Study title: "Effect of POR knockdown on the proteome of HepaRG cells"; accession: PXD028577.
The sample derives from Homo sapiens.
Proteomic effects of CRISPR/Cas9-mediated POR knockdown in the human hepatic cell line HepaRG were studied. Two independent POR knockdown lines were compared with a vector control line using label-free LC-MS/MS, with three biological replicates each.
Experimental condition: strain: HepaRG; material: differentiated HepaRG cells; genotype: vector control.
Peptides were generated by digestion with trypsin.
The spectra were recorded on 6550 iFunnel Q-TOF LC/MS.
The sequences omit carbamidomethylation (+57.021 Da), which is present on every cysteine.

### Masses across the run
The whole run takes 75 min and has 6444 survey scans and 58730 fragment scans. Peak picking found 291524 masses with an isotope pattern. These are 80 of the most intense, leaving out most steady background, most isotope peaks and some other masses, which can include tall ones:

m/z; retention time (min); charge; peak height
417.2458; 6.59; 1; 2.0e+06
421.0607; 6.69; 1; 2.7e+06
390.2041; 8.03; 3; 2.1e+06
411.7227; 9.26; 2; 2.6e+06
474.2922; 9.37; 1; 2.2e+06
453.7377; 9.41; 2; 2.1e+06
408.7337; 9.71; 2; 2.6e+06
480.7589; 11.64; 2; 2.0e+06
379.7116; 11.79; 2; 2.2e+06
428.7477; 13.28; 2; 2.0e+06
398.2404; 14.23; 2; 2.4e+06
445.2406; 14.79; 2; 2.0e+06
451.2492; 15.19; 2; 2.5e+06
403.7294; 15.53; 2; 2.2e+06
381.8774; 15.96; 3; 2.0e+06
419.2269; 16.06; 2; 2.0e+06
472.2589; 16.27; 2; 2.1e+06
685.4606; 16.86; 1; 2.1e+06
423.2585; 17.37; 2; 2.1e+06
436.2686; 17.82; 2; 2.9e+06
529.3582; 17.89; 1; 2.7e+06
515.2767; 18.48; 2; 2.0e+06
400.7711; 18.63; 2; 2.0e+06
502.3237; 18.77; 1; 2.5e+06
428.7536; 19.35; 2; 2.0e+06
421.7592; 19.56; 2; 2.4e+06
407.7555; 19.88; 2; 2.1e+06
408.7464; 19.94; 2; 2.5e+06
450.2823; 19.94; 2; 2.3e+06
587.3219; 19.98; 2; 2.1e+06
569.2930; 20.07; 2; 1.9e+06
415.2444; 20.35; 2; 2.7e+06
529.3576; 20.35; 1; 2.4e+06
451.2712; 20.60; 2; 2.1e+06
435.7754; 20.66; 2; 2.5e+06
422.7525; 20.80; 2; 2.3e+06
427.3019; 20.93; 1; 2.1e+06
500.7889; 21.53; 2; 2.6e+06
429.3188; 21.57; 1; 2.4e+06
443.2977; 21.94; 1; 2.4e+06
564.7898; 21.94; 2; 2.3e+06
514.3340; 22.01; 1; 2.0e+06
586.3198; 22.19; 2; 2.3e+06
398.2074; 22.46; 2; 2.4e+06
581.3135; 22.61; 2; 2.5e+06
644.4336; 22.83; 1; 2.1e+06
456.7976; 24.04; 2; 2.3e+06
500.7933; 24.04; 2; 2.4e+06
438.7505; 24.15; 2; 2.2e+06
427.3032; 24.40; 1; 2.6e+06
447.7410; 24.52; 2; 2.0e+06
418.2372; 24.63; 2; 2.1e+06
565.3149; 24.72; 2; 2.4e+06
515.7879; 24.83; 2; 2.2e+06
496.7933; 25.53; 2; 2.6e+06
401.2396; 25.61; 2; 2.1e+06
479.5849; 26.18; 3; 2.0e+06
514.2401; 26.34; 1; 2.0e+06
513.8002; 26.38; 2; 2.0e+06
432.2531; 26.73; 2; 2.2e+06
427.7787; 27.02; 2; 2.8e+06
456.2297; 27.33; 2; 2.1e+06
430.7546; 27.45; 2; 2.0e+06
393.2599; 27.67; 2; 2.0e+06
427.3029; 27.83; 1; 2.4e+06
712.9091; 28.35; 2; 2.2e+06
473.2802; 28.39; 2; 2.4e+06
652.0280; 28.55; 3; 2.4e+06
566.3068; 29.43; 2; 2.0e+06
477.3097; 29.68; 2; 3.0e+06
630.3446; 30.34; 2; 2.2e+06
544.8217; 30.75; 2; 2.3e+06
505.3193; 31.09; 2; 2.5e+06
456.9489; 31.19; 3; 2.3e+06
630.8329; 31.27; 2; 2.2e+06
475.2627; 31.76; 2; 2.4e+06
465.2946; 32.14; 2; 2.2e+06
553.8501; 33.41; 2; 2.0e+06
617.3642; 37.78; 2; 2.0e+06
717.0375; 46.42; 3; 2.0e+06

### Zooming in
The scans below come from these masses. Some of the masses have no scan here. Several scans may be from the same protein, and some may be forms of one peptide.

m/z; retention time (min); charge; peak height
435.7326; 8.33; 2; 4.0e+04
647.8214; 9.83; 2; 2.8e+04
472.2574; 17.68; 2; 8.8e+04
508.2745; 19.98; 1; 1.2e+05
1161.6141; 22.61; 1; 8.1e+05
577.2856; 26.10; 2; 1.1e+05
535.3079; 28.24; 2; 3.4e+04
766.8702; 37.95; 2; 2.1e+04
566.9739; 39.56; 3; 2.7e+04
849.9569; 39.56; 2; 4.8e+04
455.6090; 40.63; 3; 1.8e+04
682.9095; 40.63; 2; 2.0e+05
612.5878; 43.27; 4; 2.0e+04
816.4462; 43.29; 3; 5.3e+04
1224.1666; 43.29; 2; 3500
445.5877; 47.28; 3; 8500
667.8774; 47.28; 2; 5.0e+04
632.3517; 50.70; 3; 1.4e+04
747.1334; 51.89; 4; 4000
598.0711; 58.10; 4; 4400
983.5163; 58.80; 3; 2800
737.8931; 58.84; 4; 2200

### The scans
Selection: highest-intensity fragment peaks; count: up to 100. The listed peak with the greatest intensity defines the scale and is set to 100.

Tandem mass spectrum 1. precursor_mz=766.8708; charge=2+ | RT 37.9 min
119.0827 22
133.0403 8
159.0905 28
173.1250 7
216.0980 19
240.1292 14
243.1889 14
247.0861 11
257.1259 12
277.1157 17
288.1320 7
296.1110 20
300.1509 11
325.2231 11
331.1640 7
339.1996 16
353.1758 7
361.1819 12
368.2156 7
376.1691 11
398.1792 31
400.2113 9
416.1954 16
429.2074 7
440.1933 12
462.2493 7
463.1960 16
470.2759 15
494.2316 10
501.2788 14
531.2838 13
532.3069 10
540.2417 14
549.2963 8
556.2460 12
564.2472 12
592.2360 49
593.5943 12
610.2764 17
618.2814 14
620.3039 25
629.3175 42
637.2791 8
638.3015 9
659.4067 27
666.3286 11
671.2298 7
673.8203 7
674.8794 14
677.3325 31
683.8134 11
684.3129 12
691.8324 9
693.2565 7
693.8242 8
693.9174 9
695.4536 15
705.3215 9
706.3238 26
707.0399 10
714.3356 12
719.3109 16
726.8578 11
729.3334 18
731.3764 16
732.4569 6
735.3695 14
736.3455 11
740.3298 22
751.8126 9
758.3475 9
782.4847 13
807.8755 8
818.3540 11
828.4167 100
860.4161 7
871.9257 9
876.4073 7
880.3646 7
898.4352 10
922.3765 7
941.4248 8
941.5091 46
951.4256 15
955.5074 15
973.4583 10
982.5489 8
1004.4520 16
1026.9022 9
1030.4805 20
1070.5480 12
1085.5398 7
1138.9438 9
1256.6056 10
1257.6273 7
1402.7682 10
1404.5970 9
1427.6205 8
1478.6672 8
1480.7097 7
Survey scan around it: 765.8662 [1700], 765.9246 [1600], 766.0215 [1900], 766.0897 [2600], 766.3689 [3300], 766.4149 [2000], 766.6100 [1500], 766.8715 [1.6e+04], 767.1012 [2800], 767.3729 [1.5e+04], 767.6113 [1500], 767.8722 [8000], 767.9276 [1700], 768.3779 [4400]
Peak annotations: 618.2814 y(5); 731.3764 y(6) +L; 828.4167 y(7) +P; 941.5091 y(8) +L; 1070.5480 y(9) +E; 1256.6056 y(10) +W; 277.1157 b(2) +FE; 463.1960 b(3) +W; 592.2360 b(4) +E; 705.3215 b(5) +L; 1030.4805 b(8) +PLD; 714.3356 y(6)-17; 462.2493 y(8)-18^2; 620.3039 y(10)-17^2; 758.3475 precursor-17^2; 159.0905 immonium W
Leading candidate: FEWELPLDEAQR
Chance of being right: 99%

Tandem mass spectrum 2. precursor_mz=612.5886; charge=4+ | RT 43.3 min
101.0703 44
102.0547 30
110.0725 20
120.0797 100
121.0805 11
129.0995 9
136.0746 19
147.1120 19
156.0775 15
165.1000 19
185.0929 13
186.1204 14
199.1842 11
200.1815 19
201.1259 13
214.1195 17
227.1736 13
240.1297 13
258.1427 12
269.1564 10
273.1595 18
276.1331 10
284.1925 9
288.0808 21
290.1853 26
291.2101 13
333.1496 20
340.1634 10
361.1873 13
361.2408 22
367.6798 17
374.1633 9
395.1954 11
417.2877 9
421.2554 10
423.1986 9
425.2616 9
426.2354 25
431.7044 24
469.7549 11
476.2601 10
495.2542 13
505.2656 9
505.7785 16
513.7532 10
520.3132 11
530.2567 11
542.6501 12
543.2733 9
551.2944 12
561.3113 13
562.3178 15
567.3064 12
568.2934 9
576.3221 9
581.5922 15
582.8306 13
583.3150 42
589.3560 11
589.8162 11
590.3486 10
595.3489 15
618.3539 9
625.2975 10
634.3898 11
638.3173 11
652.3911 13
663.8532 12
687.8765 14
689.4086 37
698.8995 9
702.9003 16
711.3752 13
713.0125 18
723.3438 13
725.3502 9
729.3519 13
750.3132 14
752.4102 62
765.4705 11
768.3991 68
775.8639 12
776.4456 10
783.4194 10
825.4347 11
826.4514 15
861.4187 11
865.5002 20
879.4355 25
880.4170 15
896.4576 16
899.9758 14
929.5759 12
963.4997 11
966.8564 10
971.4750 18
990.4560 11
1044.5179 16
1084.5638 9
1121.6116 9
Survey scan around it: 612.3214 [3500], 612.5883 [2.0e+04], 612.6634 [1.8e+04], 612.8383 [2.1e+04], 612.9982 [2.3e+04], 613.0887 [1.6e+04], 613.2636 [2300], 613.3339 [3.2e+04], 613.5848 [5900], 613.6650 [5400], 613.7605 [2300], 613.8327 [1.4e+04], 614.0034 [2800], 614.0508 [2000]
Peak annotations: 156.0775 y(1) +H; 269.1564 y(2) +L; 583.3150 y(5) +NSL; 711.3752 y(6) +Q; 768.3991 y(7) +G; 896.4576 y(8) +Q; 663.8532 y(12)^2; 227.1736 b(2) +LI; 652.3911 b(6); 476.2601 b(9)^2 +PDS; 1121.6116 b(11) +GL; 561.3113 b(11)^2; 702.9003 b(14)^2 +LGL; 776.4456 b(15)^2 +F; 879.4355 y(8)-17; 513.7532 y(9)-17^2; 783.4194 y(15)-18^2; 634.3898 b(6)-18; 199.1842 a(2); 258.1427 internal SGL; 284.1925 internal GLL; 426.2354 internal KEPA; 101.0703 immonium Q; 102.0547 immonium E; 110.0725 immonium H; 120.0797 immonium F
Leading candidate: LIKEPAPDSGLLGLFQGQNSLLH
Chance of being right: 99%
Probable second peptide in the scan: FGIEPNAELIYEVTLK (3+), giving 147.1120 y(1); 361.2408 y(3); 589.3560 y(5); 729.3519 b(7); 752.4102 y(6); 865.5002 y(7); 971.4750 b(9); 1084.5638 b(10)

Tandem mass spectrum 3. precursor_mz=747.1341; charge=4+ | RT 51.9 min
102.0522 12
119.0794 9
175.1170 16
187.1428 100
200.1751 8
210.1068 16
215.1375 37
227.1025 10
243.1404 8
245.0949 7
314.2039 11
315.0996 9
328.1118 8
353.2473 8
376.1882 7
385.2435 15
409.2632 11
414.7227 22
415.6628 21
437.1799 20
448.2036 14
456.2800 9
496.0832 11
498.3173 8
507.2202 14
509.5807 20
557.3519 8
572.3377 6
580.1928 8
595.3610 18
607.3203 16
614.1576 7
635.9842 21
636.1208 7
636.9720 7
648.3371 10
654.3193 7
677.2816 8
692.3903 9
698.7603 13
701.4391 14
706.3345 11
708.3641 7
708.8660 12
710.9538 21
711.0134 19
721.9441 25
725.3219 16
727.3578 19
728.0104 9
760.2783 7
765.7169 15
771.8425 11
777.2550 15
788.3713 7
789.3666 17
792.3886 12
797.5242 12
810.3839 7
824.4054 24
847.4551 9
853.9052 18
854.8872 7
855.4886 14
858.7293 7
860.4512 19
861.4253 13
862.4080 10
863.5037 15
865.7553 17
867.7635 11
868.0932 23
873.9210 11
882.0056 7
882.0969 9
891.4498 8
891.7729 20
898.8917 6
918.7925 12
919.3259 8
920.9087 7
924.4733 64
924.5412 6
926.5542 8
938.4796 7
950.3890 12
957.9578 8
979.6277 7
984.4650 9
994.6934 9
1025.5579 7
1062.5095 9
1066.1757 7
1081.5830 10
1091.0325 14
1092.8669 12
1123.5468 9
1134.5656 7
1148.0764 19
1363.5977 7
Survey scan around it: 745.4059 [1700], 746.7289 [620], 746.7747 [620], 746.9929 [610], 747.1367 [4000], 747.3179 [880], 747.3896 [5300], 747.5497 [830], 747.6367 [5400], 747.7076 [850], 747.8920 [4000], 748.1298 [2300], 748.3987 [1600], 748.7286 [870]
Peak annotations: 692.3903 y(6); 1025.5579 y(9) +YGI; 1123.5468 y(20)^2; 867.7635 y(23)^3 +INK; 891.4498 y(24)^3 +A; 924.4733 y(25)^3 +V; 215.1375 b(2) +TI; 314.2039 b(3) +V; 385.2435 b(4) +A; 498.3173 b(5) +I; 855.4886 b(8) +NKD; 1062.5095 b(19)^2; 1091.0325 b(20)^2 +G; 187.1428 a(2); 868.0932 y(23)^3 iso1
Leading candidate: TIVAINKDPEAPIFQVADYGIVADLFK and a calcium ion in place of two protons (+37.947 Da), position not fixed by the fragments
Chance of being right: 40%

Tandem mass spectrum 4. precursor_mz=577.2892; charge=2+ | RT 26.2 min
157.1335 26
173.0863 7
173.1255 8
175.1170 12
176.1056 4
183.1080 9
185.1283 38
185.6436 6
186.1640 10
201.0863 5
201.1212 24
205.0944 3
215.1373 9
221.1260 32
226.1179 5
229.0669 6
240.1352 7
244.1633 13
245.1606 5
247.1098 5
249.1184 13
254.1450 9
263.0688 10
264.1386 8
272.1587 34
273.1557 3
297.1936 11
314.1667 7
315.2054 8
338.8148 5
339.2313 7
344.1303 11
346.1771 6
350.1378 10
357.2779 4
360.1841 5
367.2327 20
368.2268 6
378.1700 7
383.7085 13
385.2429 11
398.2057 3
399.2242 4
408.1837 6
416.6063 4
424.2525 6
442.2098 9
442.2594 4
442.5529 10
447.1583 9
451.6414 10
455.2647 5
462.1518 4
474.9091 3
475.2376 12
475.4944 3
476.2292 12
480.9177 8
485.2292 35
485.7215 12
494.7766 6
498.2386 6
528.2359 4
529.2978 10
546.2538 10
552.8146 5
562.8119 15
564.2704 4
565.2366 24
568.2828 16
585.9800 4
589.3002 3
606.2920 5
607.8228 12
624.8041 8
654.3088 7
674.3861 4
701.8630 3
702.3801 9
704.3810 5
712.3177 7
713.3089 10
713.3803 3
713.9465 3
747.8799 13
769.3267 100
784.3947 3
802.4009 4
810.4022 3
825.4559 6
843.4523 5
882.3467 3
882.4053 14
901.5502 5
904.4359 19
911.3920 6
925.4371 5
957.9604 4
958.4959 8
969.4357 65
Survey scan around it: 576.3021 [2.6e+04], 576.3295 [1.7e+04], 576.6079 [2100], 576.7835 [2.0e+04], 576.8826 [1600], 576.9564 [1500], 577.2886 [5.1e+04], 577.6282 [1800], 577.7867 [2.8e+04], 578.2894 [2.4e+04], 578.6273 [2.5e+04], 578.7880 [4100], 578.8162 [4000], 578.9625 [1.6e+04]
Peak annotations: 175.1170 y(1) +R; 565.2366 y(4) +ETC; 712.3177 y(5) +F; 769.3267 y(6) +G; 882.4053 y(7) +I; 969.4357 y(8) +S; 485.2292 y(8)^2; 185.1283 b(2) +AL; 272.1587 b(3) +S; 385.2429 b(4) +I; 442.2594 b(5) +G; 476.2292 y(8)-18^2; 254.1450 b(3)-18; 367.2327 b(4)-18; 424.2525 b(5)-18; 157.1335 a(2); 244.1633 a(3); 568.2828 precursor-18^2; 173.1255 internal LS-28; 201.1212 internal LS; 205.0944 internal GF
Leading candidate: ALSIGFETCR
Chance of being right: 99%

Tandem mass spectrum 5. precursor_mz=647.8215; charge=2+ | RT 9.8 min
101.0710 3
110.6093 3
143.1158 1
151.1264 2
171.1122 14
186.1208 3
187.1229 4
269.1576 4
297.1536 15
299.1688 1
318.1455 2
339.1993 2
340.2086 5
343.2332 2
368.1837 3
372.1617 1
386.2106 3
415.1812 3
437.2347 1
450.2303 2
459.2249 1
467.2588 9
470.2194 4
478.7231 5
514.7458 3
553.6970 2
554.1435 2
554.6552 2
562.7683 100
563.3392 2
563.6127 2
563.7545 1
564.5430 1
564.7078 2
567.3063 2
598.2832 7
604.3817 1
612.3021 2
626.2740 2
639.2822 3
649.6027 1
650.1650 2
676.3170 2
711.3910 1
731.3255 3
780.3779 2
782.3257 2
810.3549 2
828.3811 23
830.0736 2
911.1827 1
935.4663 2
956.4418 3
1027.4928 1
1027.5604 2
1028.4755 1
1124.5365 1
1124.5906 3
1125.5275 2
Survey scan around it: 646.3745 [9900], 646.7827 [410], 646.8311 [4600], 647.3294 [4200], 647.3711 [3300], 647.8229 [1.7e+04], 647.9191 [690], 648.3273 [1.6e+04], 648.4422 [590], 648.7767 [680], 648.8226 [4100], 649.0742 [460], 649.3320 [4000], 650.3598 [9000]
Peak annotations: 386.2106 y(4); 731.3255 y(7) +SEE; 828.3811 y(8) +P; 956.4418 y(9) +Q; 478.7231 y(9)^2; 1027.4928 y(10) +A; 1124.5365 y(11) +P; 562.7683 y(11)^2; 598.2832 y(12)^2 +A; 171.1122 b(2) +VA; 339.1993 b(4) +PA; 467.2588 b(5) +Q; 780.3779 b(8) +PSE; 470.2194 y(9)-17^2; 450.2303 b(5)-17; 143.1158 a(2); 297.1536 internal PAQ; 101.0710 immonium Q
Leading candidate: VAPAQPSEEGPGR
Chance of being right: 99%

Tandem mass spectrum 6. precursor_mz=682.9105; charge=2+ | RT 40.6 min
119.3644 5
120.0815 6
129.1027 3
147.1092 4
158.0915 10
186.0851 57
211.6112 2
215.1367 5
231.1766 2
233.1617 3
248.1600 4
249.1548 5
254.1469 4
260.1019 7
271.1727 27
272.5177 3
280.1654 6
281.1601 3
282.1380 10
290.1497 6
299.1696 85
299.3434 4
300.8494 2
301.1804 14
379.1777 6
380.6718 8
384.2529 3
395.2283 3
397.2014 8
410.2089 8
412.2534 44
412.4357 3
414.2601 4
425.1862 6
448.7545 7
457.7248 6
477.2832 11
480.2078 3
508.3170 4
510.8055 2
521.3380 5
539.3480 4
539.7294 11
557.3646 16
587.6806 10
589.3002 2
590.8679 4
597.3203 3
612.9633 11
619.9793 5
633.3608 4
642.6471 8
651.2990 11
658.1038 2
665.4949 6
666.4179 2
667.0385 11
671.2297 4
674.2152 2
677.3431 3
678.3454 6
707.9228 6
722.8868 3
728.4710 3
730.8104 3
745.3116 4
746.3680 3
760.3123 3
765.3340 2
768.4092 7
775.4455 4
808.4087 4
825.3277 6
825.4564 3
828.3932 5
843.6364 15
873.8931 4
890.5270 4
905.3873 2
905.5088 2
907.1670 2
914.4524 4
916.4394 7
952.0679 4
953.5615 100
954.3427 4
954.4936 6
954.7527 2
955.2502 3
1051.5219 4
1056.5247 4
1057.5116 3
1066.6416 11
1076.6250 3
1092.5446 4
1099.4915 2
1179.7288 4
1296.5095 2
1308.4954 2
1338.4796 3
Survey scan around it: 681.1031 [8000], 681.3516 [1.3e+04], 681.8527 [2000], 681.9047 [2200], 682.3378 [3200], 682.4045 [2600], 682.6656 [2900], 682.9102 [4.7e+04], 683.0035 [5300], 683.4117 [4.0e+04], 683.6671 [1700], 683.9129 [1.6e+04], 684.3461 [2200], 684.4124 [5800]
Peak annotations: 147.1092 y(1) +K; 557.3646 y(5); 953.5615 y(9); 477.2832 y(9)^2; 1066.6416 y(10) +L; 1179.7288 y(11) +L; 186.0851 b(2) +NA; 299.1696 b(3) +L; 412.2534 b(4) +L; 905.5088 b(9); 129.1027 y(1)-18; 539.3480 y(5)-18; 281.1601 b(3)-18; 282.1380 b(3)-17; 395.2283 b(4)-17; 678.3454 b(7)-17; 158.0915 a(2); 271.1727 a(3)
Leading candidate: NALLPEGIPSLLK
Chance of being right: 90%

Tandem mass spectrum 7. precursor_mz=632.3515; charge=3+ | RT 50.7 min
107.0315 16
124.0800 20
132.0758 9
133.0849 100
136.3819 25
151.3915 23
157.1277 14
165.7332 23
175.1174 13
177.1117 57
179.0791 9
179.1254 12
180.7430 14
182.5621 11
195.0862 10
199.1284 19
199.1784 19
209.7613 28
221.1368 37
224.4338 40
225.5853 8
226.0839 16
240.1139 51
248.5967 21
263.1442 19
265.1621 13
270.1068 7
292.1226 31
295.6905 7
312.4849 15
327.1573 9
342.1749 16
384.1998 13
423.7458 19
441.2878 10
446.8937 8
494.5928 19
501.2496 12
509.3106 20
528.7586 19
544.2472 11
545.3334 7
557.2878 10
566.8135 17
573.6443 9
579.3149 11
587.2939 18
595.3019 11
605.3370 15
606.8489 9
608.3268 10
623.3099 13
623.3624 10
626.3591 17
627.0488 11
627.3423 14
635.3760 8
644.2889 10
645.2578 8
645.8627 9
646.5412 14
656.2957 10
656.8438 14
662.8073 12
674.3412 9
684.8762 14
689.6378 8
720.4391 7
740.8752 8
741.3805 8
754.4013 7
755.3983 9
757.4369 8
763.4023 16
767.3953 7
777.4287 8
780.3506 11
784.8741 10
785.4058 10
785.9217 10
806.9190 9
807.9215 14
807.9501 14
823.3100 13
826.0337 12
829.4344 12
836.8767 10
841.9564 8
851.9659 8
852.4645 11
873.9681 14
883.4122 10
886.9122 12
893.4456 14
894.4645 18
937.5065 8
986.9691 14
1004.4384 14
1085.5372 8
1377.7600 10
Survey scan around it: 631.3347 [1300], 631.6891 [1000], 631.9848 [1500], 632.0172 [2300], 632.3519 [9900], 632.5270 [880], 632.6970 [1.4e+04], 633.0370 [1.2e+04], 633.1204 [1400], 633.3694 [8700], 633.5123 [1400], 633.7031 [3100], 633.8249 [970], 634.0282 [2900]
Peak annotations: nothing assigned
Leading candidate: unknown

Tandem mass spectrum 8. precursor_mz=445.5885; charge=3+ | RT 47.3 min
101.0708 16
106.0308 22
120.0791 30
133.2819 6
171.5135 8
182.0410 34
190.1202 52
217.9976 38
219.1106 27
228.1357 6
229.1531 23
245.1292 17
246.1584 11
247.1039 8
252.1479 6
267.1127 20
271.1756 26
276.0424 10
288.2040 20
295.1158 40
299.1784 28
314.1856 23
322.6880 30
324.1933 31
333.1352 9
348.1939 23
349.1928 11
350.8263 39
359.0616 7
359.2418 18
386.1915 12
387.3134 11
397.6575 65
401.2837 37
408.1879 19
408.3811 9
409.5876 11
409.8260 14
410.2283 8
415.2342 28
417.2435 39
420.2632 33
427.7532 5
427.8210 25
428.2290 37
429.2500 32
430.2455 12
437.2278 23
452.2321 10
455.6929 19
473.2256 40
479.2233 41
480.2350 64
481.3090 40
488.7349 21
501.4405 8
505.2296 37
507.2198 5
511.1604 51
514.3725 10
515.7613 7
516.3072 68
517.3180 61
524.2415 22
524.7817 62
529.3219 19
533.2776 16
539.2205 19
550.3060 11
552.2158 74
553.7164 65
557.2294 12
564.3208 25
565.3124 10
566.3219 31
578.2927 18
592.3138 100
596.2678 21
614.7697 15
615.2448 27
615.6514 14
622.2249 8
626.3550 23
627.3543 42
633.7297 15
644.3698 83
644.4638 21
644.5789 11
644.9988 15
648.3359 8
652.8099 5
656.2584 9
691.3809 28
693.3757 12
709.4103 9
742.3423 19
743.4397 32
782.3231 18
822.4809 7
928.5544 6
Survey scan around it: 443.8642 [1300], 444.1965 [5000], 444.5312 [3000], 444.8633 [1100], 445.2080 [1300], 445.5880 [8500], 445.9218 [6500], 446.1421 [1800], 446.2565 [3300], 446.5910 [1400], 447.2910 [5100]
Peak annotations: 288.2040 y(2) +LR; 401.2837 y(3) +I; 516.3072 y(4) +D; 644.3698 y(5) +Q; 322.6880 y(5)^2; 743.4397 y(6) +V; 295.1158 b(2) +YM; 408.1879 b(3) +L; 479.2233 b(4) +A; 592.3138 b(5) +I; 691.3809 b(6) +V; 271.1756 y(2)-17; 626.3550 y(5)-18; 627.3543 y(5)-17; 267.1127 a(2); 564.3208 a(5); 429.2500 internal MLAI; 101.0708 immonium Q
Leading candidate: YMLAIVQDILR
Chance of being right: 99%

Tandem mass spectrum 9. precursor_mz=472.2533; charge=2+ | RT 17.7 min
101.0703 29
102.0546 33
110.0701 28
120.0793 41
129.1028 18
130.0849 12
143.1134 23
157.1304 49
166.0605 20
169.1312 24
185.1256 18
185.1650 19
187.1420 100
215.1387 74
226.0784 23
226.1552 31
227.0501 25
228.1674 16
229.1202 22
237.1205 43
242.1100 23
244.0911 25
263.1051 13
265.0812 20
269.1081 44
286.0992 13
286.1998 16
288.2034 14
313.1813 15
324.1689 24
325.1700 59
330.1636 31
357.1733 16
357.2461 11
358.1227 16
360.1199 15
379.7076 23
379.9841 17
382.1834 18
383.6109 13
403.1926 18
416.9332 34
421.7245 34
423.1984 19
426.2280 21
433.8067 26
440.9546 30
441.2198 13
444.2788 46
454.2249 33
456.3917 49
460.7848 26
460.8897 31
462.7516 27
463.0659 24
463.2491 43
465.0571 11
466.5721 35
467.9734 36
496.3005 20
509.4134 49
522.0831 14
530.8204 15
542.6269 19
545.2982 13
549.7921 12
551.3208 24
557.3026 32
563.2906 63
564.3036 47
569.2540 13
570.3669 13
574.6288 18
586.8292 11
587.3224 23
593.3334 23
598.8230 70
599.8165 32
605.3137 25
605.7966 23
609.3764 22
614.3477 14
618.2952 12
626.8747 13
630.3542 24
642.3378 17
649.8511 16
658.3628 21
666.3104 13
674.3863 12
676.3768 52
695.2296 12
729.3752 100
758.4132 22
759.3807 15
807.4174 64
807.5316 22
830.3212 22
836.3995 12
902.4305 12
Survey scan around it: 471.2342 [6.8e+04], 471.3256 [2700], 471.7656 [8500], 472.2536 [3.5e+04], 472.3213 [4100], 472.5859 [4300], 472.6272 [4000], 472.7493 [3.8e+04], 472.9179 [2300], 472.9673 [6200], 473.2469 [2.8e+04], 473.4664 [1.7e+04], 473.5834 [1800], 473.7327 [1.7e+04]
Peak annotations: nothing assigned
Leading candidate: no peptide assigned

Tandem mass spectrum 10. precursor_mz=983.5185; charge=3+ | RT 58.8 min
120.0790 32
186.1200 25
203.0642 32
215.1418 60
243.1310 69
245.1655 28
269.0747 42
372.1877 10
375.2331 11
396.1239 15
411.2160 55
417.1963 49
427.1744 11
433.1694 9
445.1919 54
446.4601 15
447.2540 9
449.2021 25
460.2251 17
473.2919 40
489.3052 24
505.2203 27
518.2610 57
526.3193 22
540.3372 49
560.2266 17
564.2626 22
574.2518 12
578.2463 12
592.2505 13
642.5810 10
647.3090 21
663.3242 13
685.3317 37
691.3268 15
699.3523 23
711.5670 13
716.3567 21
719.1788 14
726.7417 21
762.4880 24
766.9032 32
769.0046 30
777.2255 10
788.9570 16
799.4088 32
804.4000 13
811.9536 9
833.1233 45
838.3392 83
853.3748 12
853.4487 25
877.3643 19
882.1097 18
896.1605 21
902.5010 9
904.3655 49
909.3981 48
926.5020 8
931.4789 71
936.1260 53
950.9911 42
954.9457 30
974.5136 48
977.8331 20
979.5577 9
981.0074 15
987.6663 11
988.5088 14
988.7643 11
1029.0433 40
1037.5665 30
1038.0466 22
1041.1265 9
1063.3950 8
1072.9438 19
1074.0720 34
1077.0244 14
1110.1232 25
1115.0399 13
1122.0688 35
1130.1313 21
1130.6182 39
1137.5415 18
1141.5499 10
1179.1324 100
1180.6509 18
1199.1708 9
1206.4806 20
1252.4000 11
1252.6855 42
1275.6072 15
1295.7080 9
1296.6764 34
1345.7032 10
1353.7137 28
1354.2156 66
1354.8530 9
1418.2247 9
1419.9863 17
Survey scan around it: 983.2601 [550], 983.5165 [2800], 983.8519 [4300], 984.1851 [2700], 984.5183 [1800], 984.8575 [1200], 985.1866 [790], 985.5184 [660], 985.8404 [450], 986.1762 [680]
Peak annotations: 489.3052 y(4); 375.2331 y(6)^2 +FL; 1180.6509 y(10); 766.9032 y(13)^2 +THN; 931.4789 y(16)^2 +AEE; 1037.5665 y(18)^2 +VL; 1179.1324 y(21)^2 +VIA; 1252.6855 y(22)^2 +F; 1353.7137 y(24)^2 +DS; 1418.2247 y(25)^2 +E; 243.1310 b(2) +IE; 445.1919 b(4) +DS; 592.2505 b(5) +F; 691.3268 b(6) +V; 804.4000 b(7) +I; 974.5136 b(9) +AV; 1029.0433 y(18)-17^2; 427.1744 b(4)-18; 574.2518 b(5)-18; 215.1418 a(2); 417.1963 a(4); 564.2626 a(5); 977.8331 precursor-17^3; 449.2021 internal DSFV; 120.0790 immonium F; 1354.2156 y(24)^2 iso1
Leading candidate: IEDSFVIAVLAEETHNFGLNFLQTIK
Chance of being right: 99%

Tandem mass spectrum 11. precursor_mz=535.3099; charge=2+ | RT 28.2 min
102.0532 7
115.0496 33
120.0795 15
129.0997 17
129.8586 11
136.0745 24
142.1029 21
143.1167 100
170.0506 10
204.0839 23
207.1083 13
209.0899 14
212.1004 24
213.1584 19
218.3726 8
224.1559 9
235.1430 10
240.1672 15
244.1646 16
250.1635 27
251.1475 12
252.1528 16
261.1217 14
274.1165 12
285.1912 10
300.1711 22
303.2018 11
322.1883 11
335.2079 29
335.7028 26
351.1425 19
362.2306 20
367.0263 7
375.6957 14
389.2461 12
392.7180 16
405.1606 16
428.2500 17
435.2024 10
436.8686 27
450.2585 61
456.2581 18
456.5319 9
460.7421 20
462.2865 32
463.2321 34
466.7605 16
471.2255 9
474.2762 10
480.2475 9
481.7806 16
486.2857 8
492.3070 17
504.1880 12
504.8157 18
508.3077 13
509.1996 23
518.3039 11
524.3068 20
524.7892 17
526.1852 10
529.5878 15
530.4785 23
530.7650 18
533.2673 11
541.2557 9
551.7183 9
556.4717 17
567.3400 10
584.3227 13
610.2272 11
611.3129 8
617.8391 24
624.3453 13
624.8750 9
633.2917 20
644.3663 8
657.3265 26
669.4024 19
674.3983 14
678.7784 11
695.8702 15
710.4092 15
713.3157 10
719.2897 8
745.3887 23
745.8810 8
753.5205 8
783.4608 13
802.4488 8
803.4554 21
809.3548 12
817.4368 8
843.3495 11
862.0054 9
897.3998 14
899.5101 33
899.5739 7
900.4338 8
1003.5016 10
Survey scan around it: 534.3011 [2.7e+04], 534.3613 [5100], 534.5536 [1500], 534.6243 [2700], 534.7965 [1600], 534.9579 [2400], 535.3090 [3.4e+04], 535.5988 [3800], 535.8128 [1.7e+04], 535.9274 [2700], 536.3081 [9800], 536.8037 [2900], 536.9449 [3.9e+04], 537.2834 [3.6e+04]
Peak annotations: nothing assigned
Leading candidate: no peptide assigned

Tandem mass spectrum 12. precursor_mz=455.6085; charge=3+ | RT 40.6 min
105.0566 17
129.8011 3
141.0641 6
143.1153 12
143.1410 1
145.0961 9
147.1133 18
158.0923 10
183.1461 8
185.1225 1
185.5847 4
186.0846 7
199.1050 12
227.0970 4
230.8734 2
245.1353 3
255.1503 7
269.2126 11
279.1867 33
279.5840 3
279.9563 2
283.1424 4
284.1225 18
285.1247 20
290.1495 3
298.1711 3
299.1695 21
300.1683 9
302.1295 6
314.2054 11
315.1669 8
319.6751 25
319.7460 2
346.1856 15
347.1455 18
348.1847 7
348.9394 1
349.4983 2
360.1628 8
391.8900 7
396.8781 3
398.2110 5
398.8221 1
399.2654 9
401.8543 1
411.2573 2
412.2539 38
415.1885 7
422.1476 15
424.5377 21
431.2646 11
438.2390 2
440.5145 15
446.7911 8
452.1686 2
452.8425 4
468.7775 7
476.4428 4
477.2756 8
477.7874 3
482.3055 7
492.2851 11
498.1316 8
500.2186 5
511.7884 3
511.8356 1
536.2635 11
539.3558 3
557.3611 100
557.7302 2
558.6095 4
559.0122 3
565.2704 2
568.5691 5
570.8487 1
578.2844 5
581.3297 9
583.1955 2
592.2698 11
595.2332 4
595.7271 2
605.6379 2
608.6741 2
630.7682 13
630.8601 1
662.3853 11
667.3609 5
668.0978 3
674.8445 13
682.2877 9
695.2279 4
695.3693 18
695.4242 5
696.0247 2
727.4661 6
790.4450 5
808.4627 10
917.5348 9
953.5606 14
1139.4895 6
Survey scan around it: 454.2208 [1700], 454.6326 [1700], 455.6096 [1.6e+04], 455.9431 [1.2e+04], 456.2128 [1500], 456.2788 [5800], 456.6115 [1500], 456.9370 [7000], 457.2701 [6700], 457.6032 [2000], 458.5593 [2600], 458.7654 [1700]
The same neutral mass as scan 6, in a different charge state and at about the same time. The peaks in common include scan 6's b(2), b(3), b(4), y(1), y(5) and y(9).
Peak annotations: 147.1133 y(1) +K; 557.3611 y(5); 279.1867 y(5)^2; 727.4661 y(7) +GI; 953.5606 y(9) +PE; 186.0846 b(2) +NA; 299.1695 b(3) +L; 412.2539 b(4) +L; 695.3693 b(7) +PEG; 808.4627 b(8) +I; 539.3558 y(5)-18; 468.7775 y(9)-17^2; 492.2851 b(5)-17; 790.4450 b(8)-18; 158.0923 a(2); 284.1225 internal PEG; 314.2054 internal SLL; 411.2573 internal IPSL
Leading candidate: NALLPEGIPSLLK
Chance of being right: 99%

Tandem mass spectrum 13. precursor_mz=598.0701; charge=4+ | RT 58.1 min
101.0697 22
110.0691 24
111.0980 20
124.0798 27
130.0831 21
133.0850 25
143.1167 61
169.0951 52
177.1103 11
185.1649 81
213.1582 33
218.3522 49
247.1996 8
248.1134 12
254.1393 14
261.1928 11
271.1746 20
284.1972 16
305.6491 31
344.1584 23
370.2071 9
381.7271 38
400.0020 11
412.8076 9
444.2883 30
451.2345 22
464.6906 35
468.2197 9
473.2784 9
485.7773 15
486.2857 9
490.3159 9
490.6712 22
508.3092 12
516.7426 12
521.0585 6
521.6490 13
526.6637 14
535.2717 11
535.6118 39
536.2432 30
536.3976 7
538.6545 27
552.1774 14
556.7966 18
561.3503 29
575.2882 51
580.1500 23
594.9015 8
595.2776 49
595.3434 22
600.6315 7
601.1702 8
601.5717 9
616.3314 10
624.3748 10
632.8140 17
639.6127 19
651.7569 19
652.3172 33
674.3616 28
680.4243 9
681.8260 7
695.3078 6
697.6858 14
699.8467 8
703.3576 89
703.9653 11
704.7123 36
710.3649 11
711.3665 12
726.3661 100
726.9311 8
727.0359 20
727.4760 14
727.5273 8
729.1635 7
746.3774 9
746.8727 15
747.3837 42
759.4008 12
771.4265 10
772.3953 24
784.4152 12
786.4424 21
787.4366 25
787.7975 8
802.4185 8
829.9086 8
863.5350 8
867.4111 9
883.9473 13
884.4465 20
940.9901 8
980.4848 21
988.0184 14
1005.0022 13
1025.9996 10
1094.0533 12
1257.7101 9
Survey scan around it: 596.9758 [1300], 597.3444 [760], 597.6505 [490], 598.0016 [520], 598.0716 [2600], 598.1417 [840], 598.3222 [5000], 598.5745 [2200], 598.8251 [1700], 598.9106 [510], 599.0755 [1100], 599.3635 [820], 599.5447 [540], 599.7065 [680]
Peak annotations: nothing assigned
Leading candidate: none found

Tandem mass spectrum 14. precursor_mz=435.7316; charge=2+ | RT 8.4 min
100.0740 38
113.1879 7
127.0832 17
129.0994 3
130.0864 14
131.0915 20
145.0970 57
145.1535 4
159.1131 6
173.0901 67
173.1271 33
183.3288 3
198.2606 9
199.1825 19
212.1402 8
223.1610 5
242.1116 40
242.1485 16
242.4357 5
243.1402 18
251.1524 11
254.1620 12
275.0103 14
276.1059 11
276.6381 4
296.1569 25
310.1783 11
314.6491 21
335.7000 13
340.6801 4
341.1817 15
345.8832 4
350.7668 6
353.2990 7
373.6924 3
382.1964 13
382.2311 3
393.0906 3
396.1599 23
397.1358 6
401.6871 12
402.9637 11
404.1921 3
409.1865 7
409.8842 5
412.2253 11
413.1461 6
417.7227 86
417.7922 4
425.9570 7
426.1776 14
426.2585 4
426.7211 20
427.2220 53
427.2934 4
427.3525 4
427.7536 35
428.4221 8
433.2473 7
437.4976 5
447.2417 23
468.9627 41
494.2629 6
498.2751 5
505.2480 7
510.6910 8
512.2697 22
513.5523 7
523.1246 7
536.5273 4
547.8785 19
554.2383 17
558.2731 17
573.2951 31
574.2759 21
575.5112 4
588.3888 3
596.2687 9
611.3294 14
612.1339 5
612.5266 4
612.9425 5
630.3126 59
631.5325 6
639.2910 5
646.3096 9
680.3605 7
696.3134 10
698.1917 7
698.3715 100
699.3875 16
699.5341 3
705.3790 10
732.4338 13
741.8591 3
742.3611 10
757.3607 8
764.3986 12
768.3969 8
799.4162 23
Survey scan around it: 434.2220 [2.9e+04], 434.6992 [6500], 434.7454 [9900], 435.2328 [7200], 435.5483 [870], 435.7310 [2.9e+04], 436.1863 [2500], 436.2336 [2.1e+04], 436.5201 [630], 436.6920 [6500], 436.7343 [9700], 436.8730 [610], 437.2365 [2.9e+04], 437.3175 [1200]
Peak annotations: 310.1783 y(2) +YK; 512.2697 y(4) +TT; 611.3294 y(5) +V; 698.3715 y(6) +S; 799.4162 y(7) +T; 173.0901 b(2) +AT; 130.0864 y(1)-17; 494.2629 y(4)-18; 680.3605 y(6)-18; 340.6801 y(6)-18^2; 242.1116 b(3)-18; 341.1817 b(4)-18; 145.0970 a(2); 426.7211 precursor-18^2; 427.2220 precursor-17^2
Leading candidate: ATSVTTYK
Chance of being right: 99%

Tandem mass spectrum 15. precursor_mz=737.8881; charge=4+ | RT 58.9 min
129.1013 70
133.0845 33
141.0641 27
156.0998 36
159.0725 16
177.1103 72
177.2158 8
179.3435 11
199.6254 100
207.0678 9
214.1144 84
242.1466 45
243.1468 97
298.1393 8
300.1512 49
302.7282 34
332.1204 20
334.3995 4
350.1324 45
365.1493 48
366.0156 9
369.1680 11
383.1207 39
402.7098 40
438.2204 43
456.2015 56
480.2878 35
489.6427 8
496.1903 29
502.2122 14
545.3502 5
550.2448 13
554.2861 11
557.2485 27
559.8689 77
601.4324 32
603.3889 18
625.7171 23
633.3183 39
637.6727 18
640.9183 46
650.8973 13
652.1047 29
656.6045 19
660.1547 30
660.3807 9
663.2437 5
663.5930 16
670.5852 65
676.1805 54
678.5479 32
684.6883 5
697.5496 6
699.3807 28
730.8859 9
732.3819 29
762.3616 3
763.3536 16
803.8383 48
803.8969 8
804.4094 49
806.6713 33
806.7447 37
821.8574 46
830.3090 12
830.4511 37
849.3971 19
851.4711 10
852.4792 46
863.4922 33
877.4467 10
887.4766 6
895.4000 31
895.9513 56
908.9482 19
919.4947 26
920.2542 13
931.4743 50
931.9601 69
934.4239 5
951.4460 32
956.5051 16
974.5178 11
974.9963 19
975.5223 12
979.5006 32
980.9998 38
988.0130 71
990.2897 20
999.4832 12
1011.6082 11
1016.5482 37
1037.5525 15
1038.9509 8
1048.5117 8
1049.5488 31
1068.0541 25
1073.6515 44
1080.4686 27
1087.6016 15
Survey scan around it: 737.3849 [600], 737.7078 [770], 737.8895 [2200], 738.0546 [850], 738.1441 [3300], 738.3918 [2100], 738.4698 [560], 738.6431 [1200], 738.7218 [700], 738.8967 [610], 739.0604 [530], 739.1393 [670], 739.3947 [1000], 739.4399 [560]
The same neutral mass as scan 10, at another charge and at about the same time. Shared peaks include that scan's b(7), b(9), y(16)^2 and y(18)^2.
Peak annotations: 863.4922 y(7); 895.9513 y(15)^2; 931.4743 y(16)^2 +A; 988.0130 y(17)^2 +L; 1037.5525 y(18)^2 +V; 804.4094 b(7); 974.5178 b(9) +AV; 1087.6016 b(10) +L; 129.1013 y(1)-18; 979.5006 y(17)-17^2; 956.5051 b(9)-18; 975.5223 b(9) iso1
Leading candidate: IEDSFVIAVLAEETHNFGLNFLQTIK
Chance of being right: 60%

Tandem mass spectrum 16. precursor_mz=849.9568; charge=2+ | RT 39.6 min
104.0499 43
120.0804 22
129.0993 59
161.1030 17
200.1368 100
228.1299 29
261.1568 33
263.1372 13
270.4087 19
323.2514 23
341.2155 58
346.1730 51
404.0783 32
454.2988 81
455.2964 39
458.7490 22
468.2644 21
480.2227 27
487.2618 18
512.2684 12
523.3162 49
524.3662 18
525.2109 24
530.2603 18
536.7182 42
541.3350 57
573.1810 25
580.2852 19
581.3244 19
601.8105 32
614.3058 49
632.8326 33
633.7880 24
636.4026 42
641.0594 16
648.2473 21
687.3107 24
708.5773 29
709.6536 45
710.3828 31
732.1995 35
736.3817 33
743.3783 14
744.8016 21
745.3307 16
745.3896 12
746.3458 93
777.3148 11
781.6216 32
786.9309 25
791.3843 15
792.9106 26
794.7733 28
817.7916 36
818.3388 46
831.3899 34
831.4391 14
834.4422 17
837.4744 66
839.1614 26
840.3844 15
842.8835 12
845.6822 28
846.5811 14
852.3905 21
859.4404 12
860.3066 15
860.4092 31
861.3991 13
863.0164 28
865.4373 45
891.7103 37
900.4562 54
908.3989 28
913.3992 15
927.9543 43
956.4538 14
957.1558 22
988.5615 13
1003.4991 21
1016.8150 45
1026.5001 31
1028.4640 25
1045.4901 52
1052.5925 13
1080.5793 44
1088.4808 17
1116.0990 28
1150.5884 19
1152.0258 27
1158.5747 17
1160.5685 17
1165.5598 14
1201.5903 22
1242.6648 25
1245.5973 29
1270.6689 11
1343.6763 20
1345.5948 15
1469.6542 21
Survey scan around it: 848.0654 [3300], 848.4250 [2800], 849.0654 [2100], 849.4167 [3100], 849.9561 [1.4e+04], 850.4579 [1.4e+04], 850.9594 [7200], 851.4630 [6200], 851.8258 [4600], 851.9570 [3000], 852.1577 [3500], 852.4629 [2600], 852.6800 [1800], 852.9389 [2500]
Peak annotations: 261.1568 y(2) +NK; 746.3458 y(6); 859.4404 y(7) +L; 1045.4901 y(9) +GE; 1158.5747 y(10) +I; 1245.5973 y(11) +S; 736.3817 y(13)^2 +LL; 228.1299 b(2) +NI; 341.2155 b(3) +L; 454.2988 b(4) +L; 541.3350 b(5) +S; 1028.4640 y(9)-17; 614.3058 y(11)-18^2; 523.3162 b(5)-18; 636.4026 b(6)-18; 200.1368 a(2); 104.0499 immonium M
Leading candidate: NILLSIGELPQEMNK
Chance of being right: 99%

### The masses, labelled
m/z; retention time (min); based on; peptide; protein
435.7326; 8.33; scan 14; ATSVTTYK; MTTP
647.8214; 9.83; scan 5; VAPAQPSEEGPGR; EIF4B
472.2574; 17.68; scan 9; unknown; -
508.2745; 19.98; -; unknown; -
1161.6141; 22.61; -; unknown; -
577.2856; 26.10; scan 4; ALSIGFETCR; CD44
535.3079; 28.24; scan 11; unknown; -
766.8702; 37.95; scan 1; FEWELPLDEAQR; ESYT1
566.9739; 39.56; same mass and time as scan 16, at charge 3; NILLSIGELPQEMNK; MTTP
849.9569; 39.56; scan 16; NILLSIGELPQEMNK; MTTP
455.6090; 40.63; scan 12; NALLPEGIPSLLK; MTTP
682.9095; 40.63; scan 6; NALLPEGIPSLLK; MTTP
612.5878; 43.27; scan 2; LIKEPAPDSGLLGLFQGQNSLLH; ISOC2
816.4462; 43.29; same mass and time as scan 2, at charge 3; LIKEPAPDSGLLGLFQGQNSLLH; ISOC2
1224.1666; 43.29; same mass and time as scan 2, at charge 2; LIKEPAPDSGLLGLFQGQNSLLH; ISOC2
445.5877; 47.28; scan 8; YMLAIVQDILR; MTTP
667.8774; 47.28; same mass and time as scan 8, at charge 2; YMLAIVQDILR; MTTP
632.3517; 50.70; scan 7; unknown; -
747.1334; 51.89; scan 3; TIVAINKDPEAPIFQVADYGIVADLFK with a calcium ion in place of two protons (+37.947 Da); the site is not settled (only a guess); ETFA, if the peptide is right
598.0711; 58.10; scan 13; unknown; -
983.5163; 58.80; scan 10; IEDSFVIAVLAEETHNFGLNFLQTIK; MTTP
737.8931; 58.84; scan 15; IEDSFVIAVLAEETHNFGLNFLQTIK (uncertain); MTTP, if the peptide is right

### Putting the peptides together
- Scans 6, 8, 10, 12, 14 and 16: 5 peptides of Microsomal triglyceride transfer protein large subunit (MTTP, P55157). These scans cover residues 214-247, 479-491 and 559-584 of its 894 residues. Scan 15 may belong here too.